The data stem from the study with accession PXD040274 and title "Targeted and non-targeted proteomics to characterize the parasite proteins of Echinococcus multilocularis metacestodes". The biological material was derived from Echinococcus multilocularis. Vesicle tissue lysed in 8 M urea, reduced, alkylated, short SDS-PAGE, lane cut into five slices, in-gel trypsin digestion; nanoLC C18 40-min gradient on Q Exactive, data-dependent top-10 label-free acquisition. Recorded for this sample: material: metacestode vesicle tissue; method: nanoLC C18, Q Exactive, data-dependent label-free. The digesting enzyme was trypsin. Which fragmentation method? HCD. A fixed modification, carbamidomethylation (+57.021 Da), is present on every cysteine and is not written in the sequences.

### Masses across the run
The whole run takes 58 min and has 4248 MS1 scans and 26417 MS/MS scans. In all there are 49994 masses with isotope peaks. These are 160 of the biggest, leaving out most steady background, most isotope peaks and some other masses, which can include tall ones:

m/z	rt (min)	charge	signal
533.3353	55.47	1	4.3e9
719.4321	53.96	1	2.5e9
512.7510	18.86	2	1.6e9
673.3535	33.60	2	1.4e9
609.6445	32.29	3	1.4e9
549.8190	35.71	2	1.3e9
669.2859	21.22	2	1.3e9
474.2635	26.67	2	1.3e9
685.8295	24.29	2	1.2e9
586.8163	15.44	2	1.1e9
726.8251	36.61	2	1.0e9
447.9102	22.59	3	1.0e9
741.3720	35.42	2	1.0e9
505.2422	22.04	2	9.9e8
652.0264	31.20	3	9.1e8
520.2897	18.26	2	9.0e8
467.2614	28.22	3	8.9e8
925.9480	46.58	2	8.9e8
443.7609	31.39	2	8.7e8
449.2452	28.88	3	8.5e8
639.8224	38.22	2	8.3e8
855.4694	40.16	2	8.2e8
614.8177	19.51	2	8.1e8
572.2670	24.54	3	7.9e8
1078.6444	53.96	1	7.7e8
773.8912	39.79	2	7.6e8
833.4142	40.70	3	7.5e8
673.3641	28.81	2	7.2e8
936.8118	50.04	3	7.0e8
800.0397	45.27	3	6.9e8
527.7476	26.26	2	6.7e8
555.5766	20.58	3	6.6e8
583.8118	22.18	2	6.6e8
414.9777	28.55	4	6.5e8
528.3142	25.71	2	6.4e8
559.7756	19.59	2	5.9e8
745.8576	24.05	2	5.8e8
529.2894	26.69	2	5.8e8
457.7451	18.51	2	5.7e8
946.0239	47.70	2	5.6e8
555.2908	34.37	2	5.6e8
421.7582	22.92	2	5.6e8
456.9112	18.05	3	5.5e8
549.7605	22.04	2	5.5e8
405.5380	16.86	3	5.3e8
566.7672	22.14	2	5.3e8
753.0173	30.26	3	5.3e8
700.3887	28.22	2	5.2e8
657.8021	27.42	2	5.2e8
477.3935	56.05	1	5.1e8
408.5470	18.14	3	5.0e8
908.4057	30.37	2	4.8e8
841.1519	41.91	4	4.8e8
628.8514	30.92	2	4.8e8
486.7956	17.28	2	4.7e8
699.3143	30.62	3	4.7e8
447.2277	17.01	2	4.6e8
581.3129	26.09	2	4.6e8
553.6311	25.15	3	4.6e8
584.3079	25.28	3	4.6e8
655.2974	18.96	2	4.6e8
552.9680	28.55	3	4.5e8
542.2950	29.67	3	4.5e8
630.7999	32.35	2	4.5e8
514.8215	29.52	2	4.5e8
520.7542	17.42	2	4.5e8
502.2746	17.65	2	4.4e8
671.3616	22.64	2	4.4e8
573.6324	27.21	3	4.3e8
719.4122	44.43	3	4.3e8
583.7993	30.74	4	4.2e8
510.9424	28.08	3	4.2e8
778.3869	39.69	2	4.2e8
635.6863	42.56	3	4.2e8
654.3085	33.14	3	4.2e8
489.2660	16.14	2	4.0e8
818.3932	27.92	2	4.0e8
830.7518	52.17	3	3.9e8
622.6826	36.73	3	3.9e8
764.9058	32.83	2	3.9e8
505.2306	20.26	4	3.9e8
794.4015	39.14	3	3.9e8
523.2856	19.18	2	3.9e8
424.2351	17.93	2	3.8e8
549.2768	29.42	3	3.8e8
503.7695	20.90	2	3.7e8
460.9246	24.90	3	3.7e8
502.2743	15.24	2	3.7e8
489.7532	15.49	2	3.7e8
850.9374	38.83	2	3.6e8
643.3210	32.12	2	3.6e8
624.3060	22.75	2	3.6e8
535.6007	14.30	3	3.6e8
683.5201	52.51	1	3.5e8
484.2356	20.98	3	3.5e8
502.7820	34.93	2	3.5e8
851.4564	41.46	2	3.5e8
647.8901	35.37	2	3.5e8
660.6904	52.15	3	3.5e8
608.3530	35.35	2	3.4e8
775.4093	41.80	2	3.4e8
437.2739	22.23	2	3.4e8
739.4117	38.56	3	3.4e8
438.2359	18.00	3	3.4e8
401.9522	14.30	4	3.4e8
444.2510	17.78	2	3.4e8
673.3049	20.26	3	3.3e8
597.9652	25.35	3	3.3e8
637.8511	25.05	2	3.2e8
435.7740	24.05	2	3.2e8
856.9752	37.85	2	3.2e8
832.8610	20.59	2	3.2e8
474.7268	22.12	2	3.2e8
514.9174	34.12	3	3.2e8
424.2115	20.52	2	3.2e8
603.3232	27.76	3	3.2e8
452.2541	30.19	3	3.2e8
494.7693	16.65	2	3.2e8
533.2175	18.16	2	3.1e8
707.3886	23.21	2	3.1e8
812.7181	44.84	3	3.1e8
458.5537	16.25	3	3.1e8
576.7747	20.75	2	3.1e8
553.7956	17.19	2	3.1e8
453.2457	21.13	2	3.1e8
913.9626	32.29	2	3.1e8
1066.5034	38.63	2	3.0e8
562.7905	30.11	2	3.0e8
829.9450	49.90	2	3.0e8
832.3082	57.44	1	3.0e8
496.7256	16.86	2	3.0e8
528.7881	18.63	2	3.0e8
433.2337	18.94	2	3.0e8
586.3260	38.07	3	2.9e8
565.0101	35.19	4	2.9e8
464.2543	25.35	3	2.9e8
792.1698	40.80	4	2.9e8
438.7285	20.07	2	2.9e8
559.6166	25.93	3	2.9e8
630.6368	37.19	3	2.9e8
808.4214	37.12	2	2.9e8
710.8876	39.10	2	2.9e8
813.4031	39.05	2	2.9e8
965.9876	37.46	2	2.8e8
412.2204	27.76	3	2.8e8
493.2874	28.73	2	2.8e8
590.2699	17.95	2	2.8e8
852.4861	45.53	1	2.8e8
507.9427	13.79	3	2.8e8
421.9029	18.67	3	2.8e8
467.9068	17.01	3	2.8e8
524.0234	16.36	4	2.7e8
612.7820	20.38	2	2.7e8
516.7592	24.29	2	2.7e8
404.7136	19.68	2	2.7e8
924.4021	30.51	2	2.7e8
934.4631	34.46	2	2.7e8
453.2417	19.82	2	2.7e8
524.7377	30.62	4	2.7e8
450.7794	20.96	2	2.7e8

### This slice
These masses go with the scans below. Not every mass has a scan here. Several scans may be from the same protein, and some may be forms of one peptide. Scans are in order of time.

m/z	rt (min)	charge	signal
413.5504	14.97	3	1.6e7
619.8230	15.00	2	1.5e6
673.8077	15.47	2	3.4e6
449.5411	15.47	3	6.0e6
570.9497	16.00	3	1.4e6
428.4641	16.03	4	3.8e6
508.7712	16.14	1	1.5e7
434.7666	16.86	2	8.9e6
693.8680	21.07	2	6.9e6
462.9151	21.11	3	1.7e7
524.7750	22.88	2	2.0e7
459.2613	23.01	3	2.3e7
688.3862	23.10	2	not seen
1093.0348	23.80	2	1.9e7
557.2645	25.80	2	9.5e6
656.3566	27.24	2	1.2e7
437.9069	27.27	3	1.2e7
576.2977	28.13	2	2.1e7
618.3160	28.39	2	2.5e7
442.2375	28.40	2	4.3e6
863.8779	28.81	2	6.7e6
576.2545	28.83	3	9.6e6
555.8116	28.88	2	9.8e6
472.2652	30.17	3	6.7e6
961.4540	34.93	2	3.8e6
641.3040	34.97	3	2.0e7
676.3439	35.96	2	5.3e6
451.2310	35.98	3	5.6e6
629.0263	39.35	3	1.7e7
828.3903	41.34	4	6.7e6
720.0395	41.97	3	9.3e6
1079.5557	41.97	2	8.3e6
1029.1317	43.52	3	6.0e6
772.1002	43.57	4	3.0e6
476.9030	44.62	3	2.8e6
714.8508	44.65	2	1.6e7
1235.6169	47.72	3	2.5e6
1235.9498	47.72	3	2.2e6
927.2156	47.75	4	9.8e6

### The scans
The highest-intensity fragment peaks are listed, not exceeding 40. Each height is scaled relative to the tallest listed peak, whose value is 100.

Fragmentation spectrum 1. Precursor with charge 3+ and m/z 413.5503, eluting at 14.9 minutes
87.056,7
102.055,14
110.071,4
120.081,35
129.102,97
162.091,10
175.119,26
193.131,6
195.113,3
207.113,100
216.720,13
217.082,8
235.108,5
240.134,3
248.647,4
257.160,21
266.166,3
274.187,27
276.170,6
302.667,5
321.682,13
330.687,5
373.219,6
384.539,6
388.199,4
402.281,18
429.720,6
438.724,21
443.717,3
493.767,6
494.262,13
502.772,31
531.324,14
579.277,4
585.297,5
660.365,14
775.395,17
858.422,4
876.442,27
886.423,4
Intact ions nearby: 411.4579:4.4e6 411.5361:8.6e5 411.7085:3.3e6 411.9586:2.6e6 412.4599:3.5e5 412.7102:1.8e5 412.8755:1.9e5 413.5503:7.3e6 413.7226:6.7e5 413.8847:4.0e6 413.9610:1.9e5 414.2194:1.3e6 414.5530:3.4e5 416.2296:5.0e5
Peptide call: SFKTDEEKVR (very high)
From: Ubiquitin protein ligase BRE1 (EmuJ_000836300, A0A068YBV6)
Labelled peaks: 207.113 = a2 | 120.081 = imm F | 502.772 = y8++ | 876.442 = y7 | 274.187 = y2 | 175.119 = y1 | 438.724 = y7++ | 257.160 = y2-NH3 | 402.281 = y3 | 775.395 = y6 | 102.055 = imm E | 660.365 = y5 | 531.324 = y4 | 321.682 = y5-H2O++ | 494.262 = y8-NH3++ | 217.082 = int. TD | 493.767 = y8-H2O++ | 384.539 = y9+++ | 193.131 = y3-NH3++ | 276.170 = int. FK | 429.720 = y7-H2O++ | 235.108 = b2 | 330.687 = y5++ | 388.199 = y6++ | 579.277 = b5 | 266.166 = y4++

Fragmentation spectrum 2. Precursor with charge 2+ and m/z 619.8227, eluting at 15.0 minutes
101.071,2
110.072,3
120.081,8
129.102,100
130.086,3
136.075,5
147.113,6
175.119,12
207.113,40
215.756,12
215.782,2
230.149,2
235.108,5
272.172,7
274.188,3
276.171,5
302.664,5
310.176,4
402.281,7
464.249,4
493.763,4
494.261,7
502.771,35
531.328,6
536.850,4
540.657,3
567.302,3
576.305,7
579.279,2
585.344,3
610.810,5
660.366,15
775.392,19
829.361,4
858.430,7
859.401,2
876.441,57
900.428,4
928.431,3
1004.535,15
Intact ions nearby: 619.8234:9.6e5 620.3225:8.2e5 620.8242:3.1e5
Same neutral mass as scan 1, in a different charge state and at about the same time. The peaks in common include scan 1's y1, y2, y3, y4, y5, y6, y7 and y8++.
Peptide call: SFKTDEEKVR (very high)
From: Ubiquitin protein ligase BRE1 (EmuJ_000836300, A0A068YBV6)
Labelled peaks: 876.441 = y7 | 207.113 = a2 | 502.771 = y8++ | 775.392 = y6 | 1004.535 = y8 | 660.366 = y5 | 175.119 = y1 | 120.081 = imm F | 402.281 = y3 | 576.305 = y9++ | 494.261 = y8-NH3++ | 858.430 = y7-H2O | 531.328 = y4 | 276.171 = int. FK | 610.810 = prec-H2O++ | 235.108 = b2 | 493.763 = y8-H2O++ | 464.249 = b4 | 567.302 = y9-H2O++ | 274.188 = y2 | 230.149 = int. KT | 579.279 = b5

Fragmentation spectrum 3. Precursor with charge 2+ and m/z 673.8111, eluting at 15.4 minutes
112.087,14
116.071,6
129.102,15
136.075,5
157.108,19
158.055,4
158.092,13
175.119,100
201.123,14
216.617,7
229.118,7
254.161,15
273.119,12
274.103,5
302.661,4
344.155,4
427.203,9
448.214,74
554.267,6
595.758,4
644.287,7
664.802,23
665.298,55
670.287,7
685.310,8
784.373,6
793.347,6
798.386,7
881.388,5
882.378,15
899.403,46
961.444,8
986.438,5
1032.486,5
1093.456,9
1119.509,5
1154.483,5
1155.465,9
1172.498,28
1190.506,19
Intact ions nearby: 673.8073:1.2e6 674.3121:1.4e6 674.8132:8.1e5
Peptide call: RPGNEMVN[Deamidated]SADR (very high)
From: Ubiquitin protein ligase BRE1 (EmuJ_000836300, A0A068YBV6)
Labelled peaks: 175.119 = y1 | 448.214 = y4 | 665.298 = prec-NH3++ | 899.403 = b8 | 1172.498 = b11 | 664.802 = prec-H2O++ | 157.108 = y1-H2O | 1190.506 = y11 | 882.378 = b8-NH3 | 254.161 = b2 | 112.087 = imm R-NH3 | 158.092 = y1-NH3 | 273.119 = y2-NH3 | 1093.456 = y10 | 1155.465 = b11-NH3 | 685.310 = b6 | 554.267 = b5 | 784.373 = b7 | 793.347 = y7 | 986.438 = b9 | 274.103 = int. N[Deamidated]SA | 881.388 = b8-H2O | 1154.483 = b11-H2O | 344.155 = y3-NH3 | 595.758 = y11++

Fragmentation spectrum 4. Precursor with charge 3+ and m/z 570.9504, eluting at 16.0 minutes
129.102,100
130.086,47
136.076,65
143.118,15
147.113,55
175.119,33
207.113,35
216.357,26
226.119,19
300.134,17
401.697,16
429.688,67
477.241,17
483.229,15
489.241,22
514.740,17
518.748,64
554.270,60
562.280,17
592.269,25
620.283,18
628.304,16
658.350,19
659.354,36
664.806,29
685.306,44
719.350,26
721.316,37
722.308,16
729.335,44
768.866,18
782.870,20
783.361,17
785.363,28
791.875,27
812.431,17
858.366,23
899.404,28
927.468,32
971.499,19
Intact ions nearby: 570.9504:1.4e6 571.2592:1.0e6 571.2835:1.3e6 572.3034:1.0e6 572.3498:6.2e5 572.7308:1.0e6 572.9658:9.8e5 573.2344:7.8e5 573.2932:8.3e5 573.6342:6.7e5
Relative to scan 3, this peptide measures about 364.22 Da heavier. Shared peaks include that scan's b5, b6 and b8. Moved by the same mass: that scan's y4 to 812.431 (y7 here).
Peptide call: RPGNEMVN[Deamidated]SADRVHK (high)
From: Ubiquitin protein ligase BRE1 (EmuJ_000836300, A0A068YBV6)
Labelled peaks: 129.102 = y1-H2O | 554.270 = b5 | 147.113 = y1 | 130.086 = y1-NH3 | 685.306 = b6 | 729.335 = y13++ | 927.468 = y8 | 664.806 = b12++ | 899.404 = b8 | 782.870 = b14++ | 768.866 = y14-H2O++ | 812.431 = y7

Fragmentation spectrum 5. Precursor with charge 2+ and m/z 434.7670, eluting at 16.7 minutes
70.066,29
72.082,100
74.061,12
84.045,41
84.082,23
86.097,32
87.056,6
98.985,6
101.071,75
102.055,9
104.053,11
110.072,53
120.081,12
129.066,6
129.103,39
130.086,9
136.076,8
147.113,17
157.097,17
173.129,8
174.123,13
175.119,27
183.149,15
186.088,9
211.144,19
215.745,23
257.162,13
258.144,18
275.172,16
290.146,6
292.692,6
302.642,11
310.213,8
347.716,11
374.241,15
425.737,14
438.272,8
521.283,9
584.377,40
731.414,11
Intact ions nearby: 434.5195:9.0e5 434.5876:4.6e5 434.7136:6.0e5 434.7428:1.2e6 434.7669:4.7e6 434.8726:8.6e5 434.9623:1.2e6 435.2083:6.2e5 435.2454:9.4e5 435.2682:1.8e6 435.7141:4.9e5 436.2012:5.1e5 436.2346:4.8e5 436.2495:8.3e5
Peptide call: VGQPLVQK (very high)
From: Ubiquitin protein ligase BRE1 (EmuJ_000836300, A0A068YBV6)
Labelled peaks: 72.082 = imm V | 101.071 = imm Q | 84.045 = imm Q-NH3 | 584.377 = y5 | 129.103 = a2 | 86.097 = imm L/I | 70.066 = imm P | 84.082 = imm K-NH3 | 211.144 = int. PL | 258.144 = y2-NH3 | 157.097 = b2 | 147.113 = y1 | 275.172 = y2 | 374.241 = y3 | 183.149 = int. PL-CO | 257.162 = a3 | 186.088 = int. GQ | 130.086 = y1-NH3 | 310.213 = int. PLV | 438.272 = int. QPLV | 292.692 = y5++

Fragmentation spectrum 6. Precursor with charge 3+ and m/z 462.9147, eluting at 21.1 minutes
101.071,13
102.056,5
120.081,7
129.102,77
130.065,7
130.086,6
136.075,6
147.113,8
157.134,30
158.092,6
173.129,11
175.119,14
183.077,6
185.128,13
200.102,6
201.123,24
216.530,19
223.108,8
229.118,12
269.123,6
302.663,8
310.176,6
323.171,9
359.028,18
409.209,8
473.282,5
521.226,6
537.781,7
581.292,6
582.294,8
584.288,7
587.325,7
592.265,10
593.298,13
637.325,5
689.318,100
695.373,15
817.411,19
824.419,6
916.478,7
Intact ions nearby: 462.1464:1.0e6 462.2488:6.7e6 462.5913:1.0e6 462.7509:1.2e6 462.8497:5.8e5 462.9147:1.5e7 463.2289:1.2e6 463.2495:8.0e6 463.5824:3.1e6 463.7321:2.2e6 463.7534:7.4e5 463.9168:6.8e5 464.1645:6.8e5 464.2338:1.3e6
Peptide call: LAQGTVKPACWR (very high)
From: Ubiquitin protein ligase BRE1 (EmuJ_000836300, A0A068YBV6)
Labelled peaks: 689.318 = y5 | 157.134 = a2 | 201.123 = int. TV | 817.411 = y6 | 175.119 = y1 | 101.071 = imm Q | 185.128 = b2 | 593.298 = y10-NH3++ | 173.129 = int. TV-CO | 592.265 = y4 | 409.209 = y6++ | 537.781 = y9++ | 916.478 = y7 | 200.102 = int. AQ | 521.226 = y3 | 158.092 = y1-NH3 | 637.325 = y11++

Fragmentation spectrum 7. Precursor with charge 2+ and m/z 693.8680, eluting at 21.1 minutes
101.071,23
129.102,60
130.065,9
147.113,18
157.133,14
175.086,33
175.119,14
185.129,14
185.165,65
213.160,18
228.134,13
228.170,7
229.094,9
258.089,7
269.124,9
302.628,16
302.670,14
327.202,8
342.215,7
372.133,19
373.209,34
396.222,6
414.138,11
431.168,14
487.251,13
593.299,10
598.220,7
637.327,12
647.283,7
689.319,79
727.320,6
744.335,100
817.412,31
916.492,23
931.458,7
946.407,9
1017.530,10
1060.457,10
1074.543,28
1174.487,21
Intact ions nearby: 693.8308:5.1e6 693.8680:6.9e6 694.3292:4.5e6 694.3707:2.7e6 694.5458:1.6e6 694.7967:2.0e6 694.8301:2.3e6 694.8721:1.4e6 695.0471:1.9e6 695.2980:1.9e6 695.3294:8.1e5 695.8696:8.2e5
The same neutral mass as scan 6, in a different charge state and at about the same time. The peaks in common include scan 6's b2, y1, y5, y6 and y11++.
Peptide call: LAQGTVKPACWR (very high)
From: Ubiquitin protein ligase BRE1 (EmuJ_000836300, A0A068YBV6)
Labelled peaks: 689.319 = y5 | 817.412 = y6 | 1074.543 = y9 | 101.071 = imm Q | 157.133 = a2 | 175.119 = y1 | 185.129 = b2 | 637.327 = y11++ | 593.299 = y10-NH3++ | 1017.530 = y8

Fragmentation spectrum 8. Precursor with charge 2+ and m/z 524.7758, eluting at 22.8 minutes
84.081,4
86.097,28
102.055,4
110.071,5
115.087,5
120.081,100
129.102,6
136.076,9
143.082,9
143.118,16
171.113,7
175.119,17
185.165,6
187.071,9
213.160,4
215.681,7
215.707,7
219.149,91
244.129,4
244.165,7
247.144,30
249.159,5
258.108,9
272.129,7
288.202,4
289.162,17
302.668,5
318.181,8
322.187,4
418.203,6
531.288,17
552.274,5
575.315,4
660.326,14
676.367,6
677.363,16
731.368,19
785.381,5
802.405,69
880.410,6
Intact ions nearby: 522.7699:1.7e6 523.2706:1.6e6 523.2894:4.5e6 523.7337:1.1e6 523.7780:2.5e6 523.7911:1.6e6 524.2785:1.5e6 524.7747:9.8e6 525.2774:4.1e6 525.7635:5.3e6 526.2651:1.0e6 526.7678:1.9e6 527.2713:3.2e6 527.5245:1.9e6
Peptide call: FVAAEIENR (very high)
From: Ubiquitin protein ligase BRE1 (EmuJ_000836300, A0A068YBV6)
Labelled peaks: 120.081 = imm F | 219.149 = a2 | 802.405 = y7 | 247.144 = b2 | 86.097 = imm L/I | 731.368 = y6 | 175.119 = y1 | 289.162 = y2 | 531.288 = y4 | 143.118 = int. VA-CO | 660.326 = y5 | 143.082 = int. AA | 318.181 = b3 | 171.113 = int. VA | 418.203 = y3 | 115.087 = int. AA-CO | 785.381 = y7-NH3 | 102.055 = imm E

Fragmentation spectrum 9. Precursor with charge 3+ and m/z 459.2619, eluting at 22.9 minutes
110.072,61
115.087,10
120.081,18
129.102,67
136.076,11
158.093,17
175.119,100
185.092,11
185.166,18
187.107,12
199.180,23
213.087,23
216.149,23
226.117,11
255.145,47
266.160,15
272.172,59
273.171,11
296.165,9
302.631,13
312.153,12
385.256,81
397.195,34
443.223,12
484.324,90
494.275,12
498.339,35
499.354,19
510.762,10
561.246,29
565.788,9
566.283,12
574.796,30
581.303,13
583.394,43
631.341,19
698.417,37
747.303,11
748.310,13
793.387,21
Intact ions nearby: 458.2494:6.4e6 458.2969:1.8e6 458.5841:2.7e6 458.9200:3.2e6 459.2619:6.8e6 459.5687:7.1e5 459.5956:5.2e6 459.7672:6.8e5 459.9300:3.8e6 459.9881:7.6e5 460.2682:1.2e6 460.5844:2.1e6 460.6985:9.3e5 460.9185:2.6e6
Peptide call: HKIDSPDVVLPR (very high)
From: Ubiquitin protein ligase BRE1 (EmuJ_000836300, A0A068YBV6)
Labelled peaks: 175.119 = y1 | 484.324 = y4 | 385.256 = y3 | 110.072 = imm H | 272.172 = y2 | 255.145 = y2-NH3 | 583.394 = y5 | 698.417 = y6 | 397.195 = b7++ | 213.087 = int. PD | 793.387 = b7 | 158.093 = y1-NH3 | 266.160 = b2 | 581.303 = b5 | 312.153 = int. PDV | 494.275 = b4 | 185.092 = int. SP

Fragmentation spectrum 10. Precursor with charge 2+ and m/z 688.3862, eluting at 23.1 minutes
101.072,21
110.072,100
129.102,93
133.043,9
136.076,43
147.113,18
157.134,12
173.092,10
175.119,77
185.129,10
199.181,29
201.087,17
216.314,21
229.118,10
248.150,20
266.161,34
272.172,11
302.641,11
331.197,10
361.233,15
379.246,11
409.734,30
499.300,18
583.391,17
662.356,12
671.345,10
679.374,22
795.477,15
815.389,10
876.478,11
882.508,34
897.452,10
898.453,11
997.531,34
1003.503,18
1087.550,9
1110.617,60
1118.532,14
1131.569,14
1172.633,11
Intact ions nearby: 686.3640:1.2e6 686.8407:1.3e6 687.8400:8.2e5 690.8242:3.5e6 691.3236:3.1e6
The same neutral mass as scan 9, in a different charge state and at about the same time. Shared peaks include scan 9's b2, y1, y2 and y5.
Peptide call: HKIDSPDVVLPR (very high)
From: Ubiquitin protein ligase BRE1 (EmuJ_000836300, A0A068YBV6)
Labelled peaks: 110.072 = imm H | 175.119 = y1 | 1110.617 = y10 | 997.531 = y9 | 266.161 = b2 | 882.508 = y8 | 248.150 = b2-H2O | 583.391 = y5 | 361.233 = b3-H2O | 795.477 = y7 | 272.172 = y2 | 379.246 = b3 | 229.118 = int. ID

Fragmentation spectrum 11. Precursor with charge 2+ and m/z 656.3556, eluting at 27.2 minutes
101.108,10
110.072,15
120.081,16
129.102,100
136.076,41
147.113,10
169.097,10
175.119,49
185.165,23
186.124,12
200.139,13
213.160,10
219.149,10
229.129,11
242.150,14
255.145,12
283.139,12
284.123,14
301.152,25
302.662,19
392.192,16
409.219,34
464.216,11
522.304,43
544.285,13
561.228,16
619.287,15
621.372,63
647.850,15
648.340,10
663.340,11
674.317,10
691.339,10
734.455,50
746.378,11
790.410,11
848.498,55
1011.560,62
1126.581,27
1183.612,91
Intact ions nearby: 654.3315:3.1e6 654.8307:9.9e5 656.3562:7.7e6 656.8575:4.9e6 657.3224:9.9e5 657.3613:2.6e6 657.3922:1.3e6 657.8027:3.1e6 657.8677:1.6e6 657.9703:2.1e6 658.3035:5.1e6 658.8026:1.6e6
Peptide call: KGDYNLVIYAR (very high)
From: Ubiquitin protein ligase BRE1 (EmuJ_000836300, A0A068YBV6)
Labelled peaks: 1183.612 = y10 | 621.372 = y5 | 1011.560 = y8 | 848.498 = y7 | 734.455 = y6 | 175.119 = y1 | 522.304 = y4 | 136.076 = imm Y | 409.219 = y3 | 1126.581 = y9 | 301.152 = b3 | 185.165 = int. LV-CO | 561.228 = b5-NH3 | 392.192 = y3-NH3 | 647.850 = prec-NH3++ | 284.123 = b3-NH3 | 186.124 = b2 | 283.139 = b3-H2O | 229.129 = y2-NH3 | 464.216 = b4 | 790.410 = b7 | 674.317 = b6-NH3 | 169.097 = b2-NH3 | 691.339 = b6 | 101.108 = a1 | 213.160 = int. LV

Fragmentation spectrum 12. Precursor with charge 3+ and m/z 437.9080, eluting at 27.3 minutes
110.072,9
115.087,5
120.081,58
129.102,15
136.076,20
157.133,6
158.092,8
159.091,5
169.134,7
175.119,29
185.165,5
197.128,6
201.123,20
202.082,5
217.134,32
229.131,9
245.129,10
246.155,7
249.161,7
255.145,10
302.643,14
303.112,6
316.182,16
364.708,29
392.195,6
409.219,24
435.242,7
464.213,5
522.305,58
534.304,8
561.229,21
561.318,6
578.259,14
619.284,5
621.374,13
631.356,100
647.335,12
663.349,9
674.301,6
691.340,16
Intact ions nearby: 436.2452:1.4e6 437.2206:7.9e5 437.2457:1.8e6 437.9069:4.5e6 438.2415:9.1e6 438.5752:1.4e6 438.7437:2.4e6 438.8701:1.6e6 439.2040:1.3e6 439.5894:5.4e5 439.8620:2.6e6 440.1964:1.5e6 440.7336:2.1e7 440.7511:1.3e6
The same neutral mass as scan 11, in a different charge state and at about the same time. Shared peaks include that scan's b4, b6, y1, y3, y4 and y5.
Peptide call: KGDYNLVIYAR (very high)
From: Ubiquitin protein ligase BRE1 (EmuJ_000836300, A0A068YBV6)
Labelled peaks: 522.305 = y4 | 175.119 = y1 | 409.219 = y3 | 561.229 = b5-NH3 | 136.076 = imm Y | 691.340 = b6 | 578.259 = b5 | 621.374 = y5 | 229.131 = y2-NH3 | 663.349 = a6 | 158.092 = y1-NH3 | 246.155 = y2 | 392.195 = y3-NH3 | 464.213 = b4

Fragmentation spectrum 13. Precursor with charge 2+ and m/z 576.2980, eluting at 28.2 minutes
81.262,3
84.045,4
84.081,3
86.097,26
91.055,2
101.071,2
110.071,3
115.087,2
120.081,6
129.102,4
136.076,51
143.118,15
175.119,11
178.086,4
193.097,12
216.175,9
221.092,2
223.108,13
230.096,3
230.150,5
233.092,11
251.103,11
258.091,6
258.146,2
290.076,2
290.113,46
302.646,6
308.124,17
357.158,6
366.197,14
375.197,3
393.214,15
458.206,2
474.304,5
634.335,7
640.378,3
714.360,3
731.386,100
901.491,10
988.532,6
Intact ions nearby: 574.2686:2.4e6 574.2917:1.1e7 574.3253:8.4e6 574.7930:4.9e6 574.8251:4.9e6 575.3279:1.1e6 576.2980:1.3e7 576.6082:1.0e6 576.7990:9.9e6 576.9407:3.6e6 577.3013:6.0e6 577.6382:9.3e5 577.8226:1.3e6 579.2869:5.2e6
Peptide call: YSGIPCVTVR (very high)
From: Ubiquitin protein ligase BRE1 (EmuJ_000836300, A0A068YBV6)
Labelled peaks: 731.386 = y6 | 136.076 = imm Y | 290.113 = b3-H2O | 86.097 = imm L/I | 308.124 = b3 | 366.197 = y6++ | 223.108 = a2 | 251.103 = b2 | 233.092 = b2-H2O | 175.119 = y1 | 901.491 = y8 | 634.335 = y5 | 988.532 = y9 | 258.091 = int. PC | 357.158 = int. PCV | 474.304 = y4 | 230.096 = int. PC-CO | 714.360 = y6-NH3 | 458.206 = int. PCVT | 258.146 = int. SGI

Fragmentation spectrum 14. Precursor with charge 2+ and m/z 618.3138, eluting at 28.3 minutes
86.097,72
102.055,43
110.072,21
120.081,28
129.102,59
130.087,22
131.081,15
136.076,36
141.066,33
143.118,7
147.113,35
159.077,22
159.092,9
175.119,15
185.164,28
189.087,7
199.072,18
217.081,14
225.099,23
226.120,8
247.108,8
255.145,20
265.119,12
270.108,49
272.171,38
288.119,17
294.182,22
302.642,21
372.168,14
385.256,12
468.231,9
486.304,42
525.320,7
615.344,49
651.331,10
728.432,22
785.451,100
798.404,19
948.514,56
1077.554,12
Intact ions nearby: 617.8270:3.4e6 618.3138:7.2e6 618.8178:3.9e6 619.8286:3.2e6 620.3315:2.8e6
Peptide call: ASEYGLETLPR (high)
From: Ubiquitin protein ligase BRE1 (EmuJ_000836300, A0A068YBV6)
Labelled peaks: 785.451 = y7 | 86.097 = imm L/I | 948.514 = y8 | 270.108 = b3-H2O | 615.344 = y5 | 102.055 = imm E | 486.304 = y4 | 272.171 = y2 | 136.076 = imm Y | 141.066 = b2-H2O | 728.432 = y6 | 159.077 = b2 | 255.145 = y2-NH3 | 199.072 = int. SE-H2O | 288.119 = b3 | 131.081 = a2 | 175.119 = y1 | 217.081 = int. SE | 1077.554 = y9 | 385.256 = y3 | 189.087 = int. SE-CO

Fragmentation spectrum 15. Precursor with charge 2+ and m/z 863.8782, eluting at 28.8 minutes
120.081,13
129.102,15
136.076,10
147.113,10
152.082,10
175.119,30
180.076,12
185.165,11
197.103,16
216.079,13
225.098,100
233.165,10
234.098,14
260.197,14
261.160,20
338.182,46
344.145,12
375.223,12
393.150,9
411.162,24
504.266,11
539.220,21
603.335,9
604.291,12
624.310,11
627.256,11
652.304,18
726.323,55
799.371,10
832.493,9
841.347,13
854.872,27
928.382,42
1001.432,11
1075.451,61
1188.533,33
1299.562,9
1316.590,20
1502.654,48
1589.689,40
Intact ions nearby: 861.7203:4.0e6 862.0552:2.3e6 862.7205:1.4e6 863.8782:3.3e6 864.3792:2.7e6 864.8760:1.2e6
Peptide call: HSGEQLFSDVCEYR (very high)
From: Ubiquitin protein ligase BRE1 (EmuJ_000836300, A0A068YBV6)
Labelled peaks: 225.098 = b2 | 1075.451 = y8 | 726.323 = y5 | 1502.654 = y12 | 338.182 = y2 | 928.382 = y7 | 1589.689 = y13 | 1188.533 = y9 | 175.119 = y1 | 854.872 = prec-H2O++ | 411.162 = b4 | 539.220 = b5 | 261.160 = int. LF | 1316.590 = y10 | 652.304 = b6 | 197.103 = a2 | 841.347 = y6 | 120.081 = imm F | 627.256 = y4 | 624.310 = a6 | 1001.432 = b9 | 233.165 = int. LF-CO | 136.076 = imm Y | 799.371 = b7 | 393.150 = b4-H2O | 1299.562 = y10-NH3

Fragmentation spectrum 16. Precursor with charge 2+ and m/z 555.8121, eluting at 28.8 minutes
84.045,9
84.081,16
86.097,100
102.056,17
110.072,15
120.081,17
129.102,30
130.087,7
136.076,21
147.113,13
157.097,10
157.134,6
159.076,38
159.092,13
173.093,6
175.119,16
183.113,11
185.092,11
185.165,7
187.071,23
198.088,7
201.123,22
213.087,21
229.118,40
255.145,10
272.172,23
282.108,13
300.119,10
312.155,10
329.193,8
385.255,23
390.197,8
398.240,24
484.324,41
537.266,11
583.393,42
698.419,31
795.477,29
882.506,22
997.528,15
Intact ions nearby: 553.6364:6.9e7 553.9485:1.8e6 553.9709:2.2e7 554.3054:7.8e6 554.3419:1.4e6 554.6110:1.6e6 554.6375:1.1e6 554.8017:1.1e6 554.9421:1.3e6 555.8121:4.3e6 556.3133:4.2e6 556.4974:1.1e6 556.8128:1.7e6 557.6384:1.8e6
Relative to scan 10, this peptide measures about 265.15 Da lighter. Shared peaks include scan 10's y1, y2, y5, y7, y8 and y9.
Peptide call: IDSPDVVLPR (very high)
From: Ubiquitin protein ligase BRE1 (EmuJ_000836300, A0A068YBV6)
Labelled peaks: 86.097 = imm L/I | 583.393 = y5 | 484.324 = y4 | 229.118 = b2 | 698.419 = y6 | 795.477 = y7 | 398.240 = y7++ | 272.172 = y2 | 385.255 = y3 | 201.123 = a2 | 882.506 = y8 | 213.087 = int. PD | 175.119 = y1 | 997.528 = y9 | 282.108 = int. DSP-H2O | 185.092 = int. SP | 157.097 = int. SP-CO | 300.119 = int. DSP | 312.155 = int. PDV | 255.145 = y2-NH3

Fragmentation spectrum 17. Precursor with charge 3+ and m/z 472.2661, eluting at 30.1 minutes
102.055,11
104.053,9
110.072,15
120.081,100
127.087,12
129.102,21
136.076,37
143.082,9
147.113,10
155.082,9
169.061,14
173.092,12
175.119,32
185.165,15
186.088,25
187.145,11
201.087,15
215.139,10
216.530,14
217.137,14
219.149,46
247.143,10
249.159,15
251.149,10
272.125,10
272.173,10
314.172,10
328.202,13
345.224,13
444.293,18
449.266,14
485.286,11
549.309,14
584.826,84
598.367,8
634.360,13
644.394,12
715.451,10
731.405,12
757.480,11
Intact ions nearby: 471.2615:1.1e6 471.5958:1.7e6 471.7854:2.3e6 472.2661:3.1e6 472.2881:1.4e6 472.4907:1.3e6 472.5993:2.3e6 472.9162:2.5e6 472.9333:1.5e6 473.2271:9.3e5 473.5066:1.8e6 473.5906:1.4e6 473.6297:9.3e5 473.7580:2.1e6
Peptide call: FVAAEIENRIPR (very high)
From: Ubiquitin protein ligase BRE1 (EmuJ_000836300, A0A068YBV6)
Labelled peaks: 120.081 = imm F | 584.826 = y10++ | 219.149 = a2 | 175.119 = y1 | 201.087 = int. AE | 449.266 = y7++ | 549.309 = y9++ | 328.202 = y5++ | 634.360 = y11++ | 173.092 = int. AE-CO | 102.055 = imm E | 314.172 = int. AEI | 272.125 = int. AAE | 272.173 = y2 | 247.143 = b2 | 143.082 = int. AA

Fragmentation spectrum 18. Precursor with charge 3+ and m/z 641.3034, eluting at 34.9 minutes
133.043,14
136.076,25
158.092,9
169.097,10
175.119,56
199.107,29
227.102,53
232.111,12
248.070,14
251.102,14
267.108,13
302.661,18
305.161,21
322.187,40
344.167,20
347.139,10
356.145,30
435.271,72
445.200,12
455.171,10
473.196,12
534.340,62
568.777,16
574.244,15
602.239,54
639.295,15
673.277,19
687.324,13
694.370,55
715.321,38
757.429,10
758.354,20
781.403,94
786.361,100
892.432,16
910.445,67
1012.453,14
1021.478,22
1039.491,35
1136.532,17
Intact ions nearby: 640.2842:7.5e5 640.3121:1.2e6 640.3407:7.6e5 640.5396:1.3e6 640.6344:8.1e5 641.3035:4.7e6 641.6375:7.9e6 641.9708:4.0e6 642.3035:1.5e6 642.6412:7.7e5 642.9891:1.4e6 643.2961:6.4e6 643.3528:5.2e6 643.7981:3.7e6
Peptide call: FGMHEIAPEESCVIFR (very high)
From: Ubiquitin protein ligase BRE1 (EmuJ_000836300, A0A068YBV6)
Labelled peaks: 786.361 = b7 | 781.403 = y6 | 435.271 = y3 | 910.445 = y7 | 534.340 = y4 | 175.119 = y1 | 694.370 = y5 | 602.239 = b5 | 227.102 = int. PE | 322.187 = y2 | 715.321 = b6 | 1039.491 = y8 | 356.145 = int. PEE | 199.107 = int. PE-CO | 1021.478 = y8-H2O | 305.161 = y2-NH3 | 1136.532 = y9 | 568.777 = y9++ | 892.432 = y7-H2O | 574.244 = a5 | 1012.453 = b9 | 248.070 = int. SC | 133.043 = imm C(cam) | 267.108 = int. HE | 687.324 = a6 | 473.196 = b4 | 445.200 = a4 | 169.097 = int. AP | 455.171 = int. GMHE | 347.139 = int. SCV | 158.092 = y1-NH3

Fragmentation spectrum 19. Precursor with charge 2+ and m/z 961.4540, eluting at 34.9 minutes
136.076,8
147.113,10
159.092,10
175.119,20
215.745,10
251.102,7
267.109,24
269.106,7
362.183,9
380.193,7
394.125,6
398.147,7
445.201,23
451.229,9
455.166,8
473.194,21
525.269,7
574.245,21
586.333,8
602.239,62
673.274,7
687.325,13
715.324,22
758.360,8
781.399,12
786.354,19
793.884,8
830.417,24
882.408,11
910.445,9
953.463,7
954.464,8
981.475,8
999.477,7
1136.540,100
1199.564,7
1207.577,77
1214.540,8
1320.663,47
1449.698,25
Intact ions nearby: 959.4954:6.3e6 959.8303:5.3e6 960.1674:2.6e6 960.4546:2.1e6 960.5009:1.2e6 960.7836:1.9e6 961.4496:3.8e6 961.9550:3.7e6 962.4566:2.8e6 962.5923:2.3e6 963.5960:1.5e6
Same neutral mass as scan 18, in a different charge state and at about the same time. Shared peaks include that scan's b4, b5, b6, b7, y1, y6, y7 and y9.
Peptide call: FGMHEIAPEESCVIFR (very high)
From: Ubiquitin protein ligase BRE1 (EmuJ_000836300, A0A068YBV6)
Labelled peaks: 1136.540 = y9 | 1207.577 = y10 | 602.239 = b5 | 1320.663 = y11 | 1449.698 = y12 | 267.109 = int. HE | 445.201 = a4 | 715.324 = b6 | 574.245 = a5 | 473.194 = b4 | 175.119 = y1 | 786.354 = b7 | 687.325 = a6 | 781.399 = y6 | 362.183 = int. HEI-H2O | 451.229 = int. HEIA | 910.445 = y7 | 793.884 = y13++ | 758.360 = a7 | 380.193 = int. HEI | 398.147 = int. MHE | 269.106 = int. MH

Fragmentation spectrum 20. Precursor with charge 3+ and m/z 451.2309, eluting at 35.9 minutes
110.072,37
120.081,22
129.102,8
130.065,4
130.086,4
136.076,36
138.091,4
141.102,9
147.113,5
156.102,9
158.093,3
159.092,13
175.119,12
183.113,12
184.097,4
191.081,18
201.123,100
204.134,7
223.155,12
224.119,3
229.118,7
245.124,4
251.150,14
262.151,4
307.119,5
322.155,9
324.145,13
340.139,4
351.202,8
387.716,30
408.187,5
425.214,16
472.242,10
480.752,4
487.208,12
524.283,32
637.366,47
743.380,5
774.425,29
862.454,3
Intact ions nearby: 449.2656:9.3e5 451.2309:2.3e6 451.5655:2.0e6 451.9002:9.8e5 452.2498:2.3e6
Peptide call: DLYWHLVYSR (very high)
From: Ubiquitin protein ligase BRE1 (EmuJ_000836300, A0A068YBV6)
Labelled peaks: 201.123 = a2 | 637.366 = y5 | 110.072 = imm H | 136.076 = imm Y | 524.283 = y4 | 387.716 = y6++ | 774.425 = y6 | 425.214 = y3 | 251.150 = int. HL | 159.092 = imm W | 324.145 = int. WH | 175.119 = y1 | 487.208 = int. YWH | 223.155 = int. HL-CO | 472.242 = y7-NH3++ | 229.118 = b2 | 408.187 = y3-NH3 | 480.752 = y7++ | 245.124 = y2-NH3 | 262.151 = y2 | 158.093 = y1-NH3

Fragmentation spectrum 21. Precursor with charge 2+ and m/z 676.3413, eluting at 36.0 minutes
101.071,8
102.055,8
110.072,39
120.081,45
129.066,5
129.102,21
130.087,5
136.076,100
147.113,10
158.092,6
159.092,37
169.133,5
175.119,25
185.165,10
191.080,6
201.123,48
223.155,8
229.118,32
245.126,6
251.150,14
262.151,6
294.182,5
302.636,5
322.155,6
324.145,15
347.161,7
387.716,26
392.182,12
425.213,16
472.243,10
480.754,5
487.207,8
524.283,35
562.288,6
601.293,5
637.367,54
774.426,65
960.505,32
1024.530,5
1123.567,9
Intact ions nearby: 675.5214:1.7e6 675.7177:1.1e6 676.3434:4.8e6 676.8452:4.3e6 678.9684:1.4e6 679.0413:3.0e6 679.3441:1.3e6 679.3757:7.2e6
Same neutral mass as scan 20, in a different charge state and at about the same time. Shared peaks include scan 20's y1, y2, y3, y4, y5, y6, y6++ and y7++.
Peptide call: DLYWHLVYSR (very high)
From: Ubiquitin protein ligase BRE1 (EmuJ_000836300, A0A068YBV6)
Labelled peaks: 136.076 = imm Y | 774.426 = y6 | 637.367 = y5 | 201.123 = a2 | 110.072 = imm H | 159.092 = imm W | 524.283 = y4 | 229.118 = b2 | 960.505 = y7 | 387.716 = y6++ | 175.119 = y1 | 425.213 = y3 | 324.145 = int. WH | 251.150 = int. HL | 392.182 = b3 | 472.243 = y7-NH3++ | 1123.567 = y8 | 487.207 = int. YWH | 223.155 = int. HL-CO | 245.126 = y2-NH3 | 562.288 = y8++ | 262.151 = y2 | 158.092 = y1-NH3 | 480.754 = y7++

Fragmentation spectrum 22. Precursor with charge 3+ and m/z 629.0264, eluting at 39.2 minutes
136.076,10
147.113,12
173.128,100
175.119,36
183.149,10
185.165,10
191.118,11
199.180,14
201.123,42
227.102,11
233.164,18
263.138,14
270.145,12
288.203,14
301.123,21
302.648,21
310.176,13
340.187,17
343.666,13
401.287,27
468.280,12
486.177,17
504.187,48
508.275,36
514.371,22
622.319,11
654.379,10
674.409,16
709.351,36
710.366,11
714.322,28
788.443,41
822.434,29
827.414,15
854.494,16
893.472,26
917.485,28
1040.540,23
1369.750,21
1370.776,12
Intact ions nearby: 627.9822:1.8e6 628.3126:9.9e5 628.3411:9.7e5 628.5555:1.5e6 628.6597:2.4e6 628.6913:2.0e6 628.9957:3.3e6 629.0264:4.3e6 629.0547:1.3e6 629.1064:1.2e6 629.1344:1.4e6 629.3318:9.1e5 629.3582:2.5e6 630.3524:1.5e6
Peptide call: SLSVKPELLENCILLR as its M+1 isotope (very high)
From: Ubiquitin protein ligase BRE1 (EmuJ_000836300, A0A068YBV6)
Labelled peaks: 173.128 = a2 | 201.123 = b2 | 788.443 = y6 | 175.119 = y1 | 917.485 = y7 | 401.287 = y3 | 514.371 = y4 | 1369.750 = y11 | 340.187 = int. PEL | 854.494 = b8 | 288.203 = y2 | 270.145 = b3-H2O | 468.280 = int. KPEL | 227.102 = int. PE

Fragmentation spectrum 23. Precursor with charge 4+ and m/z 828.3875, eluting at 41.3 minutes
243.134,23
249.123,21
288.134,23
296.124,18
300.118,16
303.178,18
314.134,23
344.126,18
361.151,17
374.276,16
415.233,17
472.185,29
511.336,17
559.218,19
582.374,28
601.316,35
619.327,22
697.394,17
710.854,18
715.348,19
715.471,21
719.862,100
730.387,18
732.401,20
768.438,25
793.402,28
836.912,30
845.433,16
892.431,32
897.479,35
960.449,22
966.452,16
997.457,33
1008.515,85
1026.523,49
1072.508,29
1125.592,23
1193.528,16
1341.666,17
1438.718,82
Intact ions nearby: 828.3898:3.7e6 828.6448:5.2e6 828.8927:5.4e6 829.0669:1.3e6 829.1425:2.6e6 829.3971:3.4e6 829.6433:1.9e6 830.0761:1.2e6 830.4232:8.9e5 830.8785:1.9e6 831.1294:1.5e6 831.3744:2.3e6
Peptide call: ALFTWICSTSPDMQSFPSEVEEADAHKVK (very high)
From: Ubiquitin protein ligase BRE1 (EmuJ_000836300, A0A068YBV6)
Labelled peaks: 719.862 = y13++ | 1008.515 = y9-H2O | 1438.718 = y13 | 1026.523 = y9 | 897.479 = y8 | 601.316 = b5-H2O | 892.431 = b7 | 836.912 = y15++ | 1072.508 = y19++ | 472.185 = int. PDMQ | 793.402 = y14++ | 582.374 = y5 | 768.438 = y7 | 314.134 = int. PSE | 288.134 = int. TW | 1125.592 = y10 | 619.327 = b5 | 249.123 = int. FT | 732.401 = b6 | 559.218 = int. PDMQS | 710.854 = y13-H2O++ | 296.124 = int. PSE-H2O | 344.126 = int. PDM | 511.336 = y4 | 415.233 = b4-H2O | 1341.666 = y12 | 697.394 = y6 | 374.276 = y3 | 966.452 = y17++ | 300.118 = int. SPD

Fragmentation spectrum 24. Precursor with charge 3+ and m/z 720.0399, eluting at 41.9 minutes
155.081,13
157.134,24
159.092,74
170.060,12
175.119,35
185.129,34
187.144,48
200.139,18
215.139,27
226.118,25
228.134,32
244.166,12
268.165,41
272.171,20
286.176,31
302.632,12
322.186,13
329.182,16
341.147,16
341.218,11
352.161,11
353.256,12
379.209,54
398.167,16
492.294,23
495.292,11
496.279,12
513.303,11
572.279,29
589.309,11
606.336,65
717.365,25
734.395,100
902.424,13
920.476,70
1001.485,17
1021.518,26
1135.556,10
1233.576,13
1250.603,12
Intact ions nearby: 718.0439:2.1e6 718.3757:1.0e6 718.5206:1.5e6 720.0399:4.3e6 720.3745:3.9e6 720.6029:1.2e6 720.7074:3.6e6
Peptide call: LATINLGPQDNTWQNLGFR (very high)
From: Ubiquitin protein ligase BRE1 (EmuJ_000836300, A0A068YBV6)
Labelled peaks: 734.395 = y6 | 159.092 = imm W | 920.476 = y7 | 606.336 = y5 | 379.209 = y3 | 187.144 = int. TI-CO | 268.165 = b3-H2O | 175.119 = y1 | 185.129 = b2 | 228.134 = int. IN | 286.176 = b3 | 215.139 = int. TI | 1021.518 = y8 | 717.365 = y6-NH3 | 226.118 = int. PQ | 157.134 = a2 | 492.294 = y4 | 200.139 = int. IN-CO | 329.182 = int. TIN | 341.147 = int. PQD | 398.167 = int. GPQD | 322.186 = y2 | 1233.576 = y10-NH3 | 155.081 = int. GP | 1250.603 = y10 | 496.279 = b5-NH3 | 495.292 = b5-H2O | 589.309 = y5-NH3 | 513.303 = b5 | 341.218 = int. INL | 1135.556 = y9

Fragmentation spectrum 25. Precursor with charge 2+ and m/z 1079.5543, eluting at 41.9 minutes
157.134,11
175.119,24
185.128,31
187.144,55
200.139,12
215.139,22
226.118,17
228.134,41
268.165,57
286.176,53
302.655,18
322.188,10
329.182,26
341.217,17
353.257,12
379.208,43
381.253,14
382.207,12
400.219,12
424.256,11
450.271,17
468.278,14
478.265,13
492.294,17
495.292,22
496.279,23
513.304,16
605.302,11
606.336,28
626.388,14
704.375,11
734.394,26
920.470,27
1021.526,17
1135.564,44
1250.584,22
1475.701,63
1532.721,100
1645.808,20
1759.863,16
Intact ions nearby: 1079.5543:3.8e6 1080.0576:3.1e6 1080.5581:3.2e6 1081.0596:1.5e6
The same neutral mass as scan 24, in a different charge state and at about the same time. Shared peaks include scan 24's y3, y4, y5, y6, y7, y8, y9 and y10.
Peptide call: LATINLGPQDNTWQNLGFR (very high)
From: Ubiquitin protein ligase BRE1 (EmuJ_000836300, A0A068YBV6)
Labelled peaks: 1532.721 = y13 | 1475.701 = y12 | 268.165 = b3-H2O | 187.144 = int. TI-CO | 286.176 = b3 | 1135.564 = y9 | 379.208 = y3 | 228.134 = int. IN | 185.128 = b2 | 606.336 = y5 | 920.470 = y7 | 734.394 = y6 | 329.182 = int. TIN | 175.119 = y1 | 496.279 = b5-NH3 | 495.292 = b5-H2O | 1250.584 = y10 | 215.139 = int. TI | 1645.808 = y14 | 492.294 = y4 | 341.217 = int. INL | 1021.526 = y8 | 226.118 = int. PQ | 1759.863 = y15 | 513.304 = b5 | 626.388 = b6 | 381.253 = b4-H2O | 382.207 = int. NLGP | 200.139 = int. IN-CO | 400.219 = int. ATIN | 157.134 = a2 | 322.188 = y2

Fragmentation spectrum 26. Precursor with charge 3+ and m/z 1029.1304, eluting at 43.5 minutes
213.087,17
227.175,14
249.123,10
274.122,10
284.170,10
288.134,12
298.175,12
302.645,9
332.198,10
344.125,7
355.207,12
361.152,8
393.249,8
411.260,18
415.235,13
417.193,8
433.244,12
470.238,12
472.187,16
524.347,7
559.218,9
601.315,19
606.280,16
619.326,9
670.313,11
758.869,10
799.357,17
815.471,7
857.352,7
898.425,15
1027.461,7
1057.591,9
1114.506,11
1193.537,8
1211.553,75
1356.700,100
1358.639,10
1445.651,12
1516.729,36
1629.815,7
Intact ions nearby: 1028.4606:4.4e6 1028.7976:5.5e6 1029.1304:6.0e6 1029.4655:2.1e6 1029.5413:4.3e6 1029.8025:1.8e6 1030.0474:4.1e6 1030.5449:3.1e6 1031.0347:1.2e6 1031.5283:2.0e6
Peptide call: ALFTWICSTSPDMQSFPSEVEEADAHK as its M+2 isotope (high)
From: Ubiquitin protein ligase BRE1 (EmuJ_000836300, A0A068YBV6)
Labelled peaks: 1211.553 = y11 | 601.315 = b5-H2O | 213.087 = int. PD | 799.357 = y7 | 606.280 = y11++ | 472.187 = int. PDMQ | 898.425 = y8 | 415.235 = b4-H2O | 288.134 = int. TW | 1445.651 = y13 | 470.238 = y4 | 355.207 = y3 | 433.244 = b4 | 670.313 = y6 | 1114.506 = y10 | 249.123 = int. FT | 274.122 = int. IC | 332.198 = b3 | 1358.639 = y12 | 284.170 = y2 | 619.326 = b5 | 559.218 = int. PDMQS | 1193.537 = y11-H2O | 361.152 = int. ICS | 1027.461 = y9 | 344.125 = int. PDM

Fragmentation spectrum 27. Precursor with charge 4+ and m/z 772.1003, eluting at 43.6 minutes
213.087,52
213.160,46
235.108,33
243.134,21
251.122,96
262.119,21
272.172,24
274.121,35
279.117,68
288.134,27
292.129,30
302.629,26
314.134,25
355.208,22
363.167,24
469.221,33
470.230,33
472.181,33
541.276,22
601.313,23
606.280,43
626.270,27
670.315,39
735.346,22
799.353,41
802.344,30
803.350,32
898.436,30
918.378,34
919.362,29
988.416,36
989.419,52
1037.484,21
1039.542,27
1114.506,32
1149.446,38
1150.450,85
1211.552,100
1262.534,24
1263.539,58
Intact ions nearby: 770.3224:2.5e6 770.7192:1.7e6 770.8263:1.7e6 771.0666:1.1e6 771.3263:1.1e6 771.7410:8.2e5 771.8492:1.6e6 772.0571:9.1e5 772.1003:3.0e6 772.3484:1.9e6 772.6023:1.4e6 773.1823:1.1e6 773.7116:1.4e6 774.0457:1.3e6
Peptide call: ALFTWICSTSPDMQSFPSEVEEADAHK as its M+2 isotope (high)
From: Ubiquitin protein ligase BRE1 (EmuJ_000836300, A0A068YBV6)
Labelled peaks: 1211.552 = y11 | 606.280 = y11++ | 799.353 = y7 | 670.315 = y6 | 470.230 = y4 | 1114.506 = y10 | 898.436 = y8 | 314.134 = int. PSE | 363.167 = int. QSF | 601.313 = b5-H2O | 355.208 = y3 | 541.276 = y5

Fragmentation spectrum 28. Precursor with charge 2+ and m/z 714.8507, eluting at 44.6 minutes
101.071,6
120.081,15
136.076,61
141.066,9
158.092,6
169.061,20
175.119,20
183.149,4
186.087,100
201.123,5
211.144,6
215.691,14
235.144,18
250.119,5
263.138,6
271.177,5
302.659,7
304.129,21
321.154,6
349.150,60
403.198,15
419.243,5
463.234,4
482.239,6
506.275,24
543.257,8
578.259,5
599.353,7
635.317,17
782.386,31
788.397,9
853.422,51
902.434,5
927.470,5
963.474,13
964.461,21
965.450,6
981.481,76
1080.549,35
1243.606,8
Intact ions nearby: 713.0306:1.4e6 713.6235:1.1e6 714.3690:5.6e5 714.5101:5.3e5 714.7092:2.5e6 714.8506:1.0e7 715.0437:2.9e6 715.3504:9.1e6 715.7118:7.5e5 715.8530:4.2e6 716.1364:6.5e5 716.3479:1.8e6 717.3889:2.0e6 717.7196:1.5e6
Peptide call: ANYVQAFESMLR (very high)
From: Ubiquitin protein ligase BRE1 (EmuJ_000836300, A0A068YBV6)
Labelled peaks: 186.087 = b2 | 981.481 = y8 | 136.076 = imm Y | 349.150 = b3 | 853.422 = y7 | 1080.549 = y9 | 782.386 = y6 | 506.275 = y4 | 964.461 = y8-NH3 | 175.119 = y1 | 169.061 = b2-NH3 | 235.144 = int. YV-CO | 635.317 = y5 | 120.081 = imm F | 963.474 = y8-H2O | 1243.606 = y10 | 158.092 = a2 | 263.138 = int. YV | 482.239 = y8-H2O++ | 101.071 = imm Q | 321.154 = a3 | 271.177 = y2-NH3 | 419.243 = y3
Probable second peptide in the scan: IPIFQPCAITVNPLDAGMGK (3+), giving 211.144 = b2 | 463.234 = y5 | 578.259 = y6 | 599.353 = b5 | 788.397 = y8 | 902.434 = y9 | 927.470 = b8

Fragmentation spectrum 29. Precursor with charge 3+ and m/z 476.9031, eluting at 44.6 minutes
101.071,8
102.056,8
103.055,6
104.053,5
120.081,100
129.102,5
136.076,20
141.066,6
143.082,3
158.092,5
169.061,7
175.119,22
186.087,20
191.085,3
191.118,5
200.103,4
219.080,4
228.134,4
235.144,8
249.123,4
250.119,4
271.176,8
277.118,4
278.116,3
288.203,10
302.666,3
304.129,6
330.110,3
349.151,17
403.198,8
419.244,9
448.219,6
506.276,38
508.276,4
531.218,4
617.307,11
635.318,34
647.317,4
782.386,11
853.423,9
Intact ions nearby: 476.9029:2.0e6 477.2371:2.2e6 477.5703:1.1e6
The same neutral mass as scan 28, at another charge and at about the same time. Recurring here: scan 28's b2, b3, y1, y3, y4, y5, y6 and y7.
Peptide call: ANYVQAFESMLR (very high)
From: Ubiquitin protein ligase BRE1 (EmuJ_000836300, A0A068YBV6)
Labelled peaks: 120.081 = imm F | 506.276 = y4 | 635.318 = y5 | 175.119 = y1 | 186.087 = b2 | 136.076 = imm Y | 349.151 = b3 | 782.386 = y6 | 617.307 = y5-H2O | 288.203 = y2 | 853.423 = y7 | 419.244 = y3 | 102.056 = imm E | 101.071 = imm Q | 271.176 = y2-NH3 | 169.061 = b2-NH3 | 448.219 = b4 | 158.092 = a2 | 104.053 = imm M | 277.118 = int. FE | 219.080 = int. SM | 249.123 = int. FE-CO | 228.134 = int. VQ | 647.317 = b6 | 200.103 = int. QA | 250.119 = int. NY-CO | 191.085 = int. SM-CO | 278.116 = int. NY

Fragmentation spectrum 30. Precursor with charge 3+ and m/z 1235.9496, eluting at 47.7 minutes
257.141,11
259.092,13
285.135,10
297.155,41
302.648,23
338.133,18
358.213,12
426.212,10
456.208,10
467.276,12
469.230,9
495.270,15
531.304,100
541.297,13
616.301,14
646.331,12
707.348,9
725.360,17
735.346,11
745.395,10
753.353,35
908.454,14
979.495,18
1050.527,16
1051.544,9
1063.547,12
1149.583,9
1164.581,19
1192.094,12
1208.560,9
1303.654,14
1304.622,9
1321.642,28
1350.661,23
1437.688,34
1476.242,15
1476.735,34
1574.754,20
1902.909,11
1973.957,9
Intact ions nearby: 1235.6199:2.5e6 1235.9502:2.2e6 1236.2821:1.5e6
Peptide call: EEPLFHPETGALPAQIASLQHSWNAAYVDGLWR as its M+2 isotope (very high)
From: Ubiquitin protein ligase BRE1 (EmuJ_000836300, A0A068YBV6)
Labelled peaks: 531.304 = y4 | 297.155 = int. PAQ | 753.353 = b6 | 1437.688 = y12 | 1476.735 = y27++ iso1 | 1321.642 = b12 | 1350.661 = y11 | 1574.754 = y13 | 1164.581 = y10 | 979.495 = y8 | 338.133 = b3-H2O | 725.360 = a6 | 1050.527 = y9 | 1476.242 = y27++ | 495.270 = int. PLFH | 616.301 = b5 | 908.454 = y7 | 259.092 = b2 | 1192.094 = y21++ | 646.331 = y5 | 358.213 = int. PLF | 735.346 = b6-H2O | 257.141 = int. FH-CO | 1902.909 = y16 | 285.135 = int. FH | 456.208 = int. PETGA | 745.395 = y6 | 469.230 = b4 | 1208.560 = b11 | 1973.957 = y17

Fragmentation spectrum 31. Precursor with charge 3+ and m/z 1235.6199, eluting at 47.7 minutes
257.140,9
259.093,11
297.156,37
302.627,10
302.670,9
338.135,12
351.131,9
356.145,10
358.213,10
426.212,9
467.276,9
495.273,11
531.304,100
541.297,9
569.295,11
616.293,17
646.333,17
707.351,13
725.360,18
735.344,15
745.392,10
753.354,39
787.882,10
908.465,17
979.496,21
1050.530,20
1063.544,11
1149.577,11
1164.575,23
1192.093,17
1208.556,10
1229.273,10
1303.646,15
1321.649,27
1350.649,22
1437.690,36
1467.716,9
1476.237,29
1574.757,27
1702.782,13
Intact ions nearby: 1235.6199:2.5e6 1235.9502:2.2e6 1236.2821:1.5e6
Peptide call: EEPLFHPETGALPAQIASLQHSWNAAYVDGLWR as its M+1 isotope (very high)
From: Ubiquitin protein ligase BRE1 (EmuJ_000836300, A0A068YBV6)
Labelled peaks: 531.304 = y4 | 753.354 = b6 | 297.156 = int. PAQ | 1437.690 = y12 | 1476.237 = y27++ | 1321.649 = b12 | 1574.757 = y13 | 1164.575 = y10 | 1350.649 = y11 | 979.496 = y8 | 1050.530 = y9 | 725.360 = a6 | 908.465 = y7 | 1192.093 = y21++ | 616.293 = b5 | 646.333 = y5 | 1303.646 = b12-H2O | 735.344 = b6-H2O | 1702.782 = y14 | 338.135 = b3-H2O | 259.093 = b2 | 495.273 = int. PLFH | 569.295 = int. PETGAL | 356.145 = b3 | 358.213 = int. PLF | 787.882 = y13++ | 1229.273 = prec-H2O+++ | 745.392 = y6 | 1208.556 = b11 | 1467.716 = y27-NH3++

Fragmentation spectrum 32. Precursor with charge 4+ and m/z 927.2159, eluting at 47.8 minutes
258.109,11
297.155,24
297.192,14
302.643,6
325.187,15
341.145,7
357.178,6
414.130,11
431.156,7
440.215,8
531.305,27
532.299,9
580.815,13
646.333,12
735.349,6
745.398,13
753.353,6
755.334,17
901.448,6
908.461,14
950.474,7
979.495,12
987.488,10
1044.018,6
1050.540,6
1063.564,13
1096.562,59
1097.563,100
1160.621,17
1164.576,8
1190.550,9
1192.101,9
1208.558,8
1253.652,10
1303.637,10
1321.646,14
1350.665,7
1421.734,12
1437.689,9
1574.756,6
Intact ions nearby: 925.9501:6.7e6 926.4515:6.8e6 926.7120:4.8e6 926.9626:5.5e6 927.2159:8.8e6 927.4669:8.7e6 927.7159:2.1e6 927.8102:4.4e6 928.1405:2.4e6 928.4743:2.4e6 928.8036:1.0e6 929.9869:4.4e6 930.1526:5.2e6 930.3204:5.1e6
Peptide call: EEPLFHPETGALPAQIASLQHSWNAAYVDGLWR as its M+2 isotope (very high)
From: Ubiquitin protein ligase BRE1 (EmuJ_000836300, A0A068YBV6)
Labelled peaks: 531.305 = y4 | 297.155 = int. PAQ | 908.461 = y7 | 1321.646 = b12 | 745.398 = y6 | 979.495 = y8 | 646.333 = y5 | 1303.637 = b12-H2O | 987.488 = y17++ | 1192.101 = y21++ | 1190.550 = b11-H2O | 1437.689 = y12 | 1164.576 = y10 | 1208.558 = b11 | 1350.665 = y11 | 735.349 = b6-H2O | 753.353 = b6 | 1050.540 = y9 | 1044.018 = y18++ | 1574.756 = y13 | 901.448 = b17++

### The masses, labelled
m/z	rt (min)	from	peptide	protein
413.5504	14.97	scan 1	SFKTDEEKVR	Ubiquitin protein ligase BRE1 (A0A068YBV6)
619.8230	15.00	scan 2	SFKTDEEKVR	Ubiquitin protein ligase BRE1 (A0A068YBV6)
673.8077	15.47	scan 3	RPGNEMVN[Deamidated]SADR	Ubiquitin protein ligase BRE1 (A0A068YBV6)
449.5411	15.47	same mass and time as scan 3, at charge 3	RPGNEMVN[Deamidated]SADR	Ubiquitin protein ligase BRE1 (A0A068YBV6)
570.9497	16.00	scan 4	RPGNEMVN[Deamidated]SADRVHK	Ubiquitin protein ligase BRE1 (A0A068YBV6)
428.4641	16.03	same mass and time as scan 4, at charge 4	RPGNEMVN[Deamidated]SADRVHK	Ubiquitin protein ligase BRE1 (A0A068YBV6)
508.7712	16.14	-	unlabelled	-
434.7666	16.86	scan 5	VGQPLVQK	Ubiquitin protein ligase BRE1 (A0A068YBV6)
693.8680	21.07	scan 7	LAQGTVKPACWR	Ubiquitin protein ligase BRE1 (A0A068YBV6)
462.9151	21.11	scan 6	LAQGTVKPACWR	Ubiquitin protein ligase BRE1 (A0A068YBV6)
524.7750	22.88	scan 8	FVAAEIENR	Ubiquitin protein ligase BRE1 (A0A068YBV6)
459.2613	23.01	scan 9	HKIDSPDVVLPR	Ubiquitin protein ligase BRE1 (A0A068YBV6)
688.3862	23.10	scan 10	HKIDSPDVVLPR	Ubiquitin protein ligase BRE1 (A0A068YBV6)
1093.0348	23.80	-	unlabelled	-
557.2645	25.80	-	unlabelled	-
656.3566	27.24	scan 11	KGDYNLVIYAR	Ubiquitin protein ligase BRE1 (A0A068YBV6)
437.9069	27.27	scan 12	KGDYNLVIYAR	Ubiquitin protein ligase BRE1 (A0A068YBV6)
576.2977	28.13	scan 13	YSGIPCVTVR	Ubiquitin protein ligase BRE1 (A0A068YBV6)
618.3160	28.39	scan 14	ASEYGLETLPR	Ubiquitin protein ligase BRE1 (A0A068YBV6)
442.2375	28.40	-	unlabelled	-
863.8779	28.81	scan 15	HSGEQLFSDVCEYR	Ubiquitin protein ligase BRE1 (A0A068YBV6)
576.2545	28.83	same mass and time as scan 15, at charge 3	HSGEQLFSDVCEYR	Ubiquitin protein ligase BRE1 (A0A068YBV6)
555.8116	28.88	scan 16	IDSPDVVLPR	Ubiquitin protein ligase BRE1 (A0A068YBV6)
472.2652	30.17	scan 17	FVAAEIENRIPR	Ubiquitin protein ligase BRE1 (A0A068YBV6)
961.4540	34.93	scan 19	FGMHEIAPEESCVIFR	Ubiquitin protein ligase BRE1 (A0A068YBV6)
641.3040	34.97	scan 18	FGMHEIAPEESCVIFR	Ubiquitin protein ligase BRE1 (A0A068YBV6)
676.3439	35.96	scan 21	DLYWHLVYSR	Ubiquitin protein ligase BRE1 (A0A068YBV6)
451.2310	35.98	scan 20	DLYWHLVYSR	Ubiquitin protein ligase BRE1 (A0A068YBV6)
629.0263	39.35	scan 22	SLSVKPELLENCILLR as its M+1 isotope	Ubiquitin protein ligase BRE1 (A0A068YBV6)
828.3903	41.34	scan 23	ALFTWICSTSPDMQSFPSEVEEADAHKVK	Ubiquitin protein ligase BRE1 (A0A068YBV6)
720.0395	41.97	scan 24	LATINLGPQDNTWQNLGFR	Ubiquitin protein ligase BRE1 (A0A068YBV6)
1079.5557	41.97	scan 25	LATINLGPQDNTWQNLGFR	Ubiquitin protein ligase BRE1 (A0A068YBV6)
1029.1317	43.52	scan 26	ALFTWICSTSPDMQSFPSEVEEADAHK as its M+2 isotope	Ubiquitin protein ligase BRE1 (A0A068YBV6)
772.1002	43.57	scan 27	ALFTWICSTSPDMQSFPSEVEEADAHK as its M+2 isotope	Ubiquitin protein ligase BRE1 (A0A068YBV6)
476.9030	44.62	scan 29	ANYVQAFESMLR	Ubiquitin protein ligase BRE1 (A0A068YBV6)
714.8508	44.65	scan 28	ANYVQAFESMLR	Ubiquitin protein ligase BRE1 (A0A068YBV6)
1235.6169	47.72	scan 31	EEPLFHPETGALPAQIASLQHSWNAAYVDGLWR as its M+1 isotope	Ubiquitin protein ligase BRE1 (A0A068YBV6)
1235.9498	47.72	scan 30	EEPLFHPETGALPAQIASLQHSWNAAYVDGLWR as its M+2 isotope	Ubiquitin protein ligase BRE1 (A0A068YBV6)
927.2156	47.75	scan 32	EEPLFHPETGALPAQIASLQHSWNAAYVDGLWR as its M+2 isotope	Ubiquitin protein ligase BRE1 (A0A068YBV6)

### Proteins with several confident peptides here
- Scans 1, 2, 3, 4, 5, 6, 7, 8, 9, 10, 11, 12, 13, 14, 15, 16, 17, 18, 19, 20, 21, 22, 23, 24, 25, 26, 27, 28, 29, 30, 31 and 32: 21 peptides of Ubiquitin protein ligase BRE1 (EmuJ_000836300, A0A068YBV6). These scans cover residues 92-106, 117-177, 182-193, 199-220, 230-270, 405-420, 426-450, 482-492, 509-520, 527-542 and 619-637 of its 858 residues.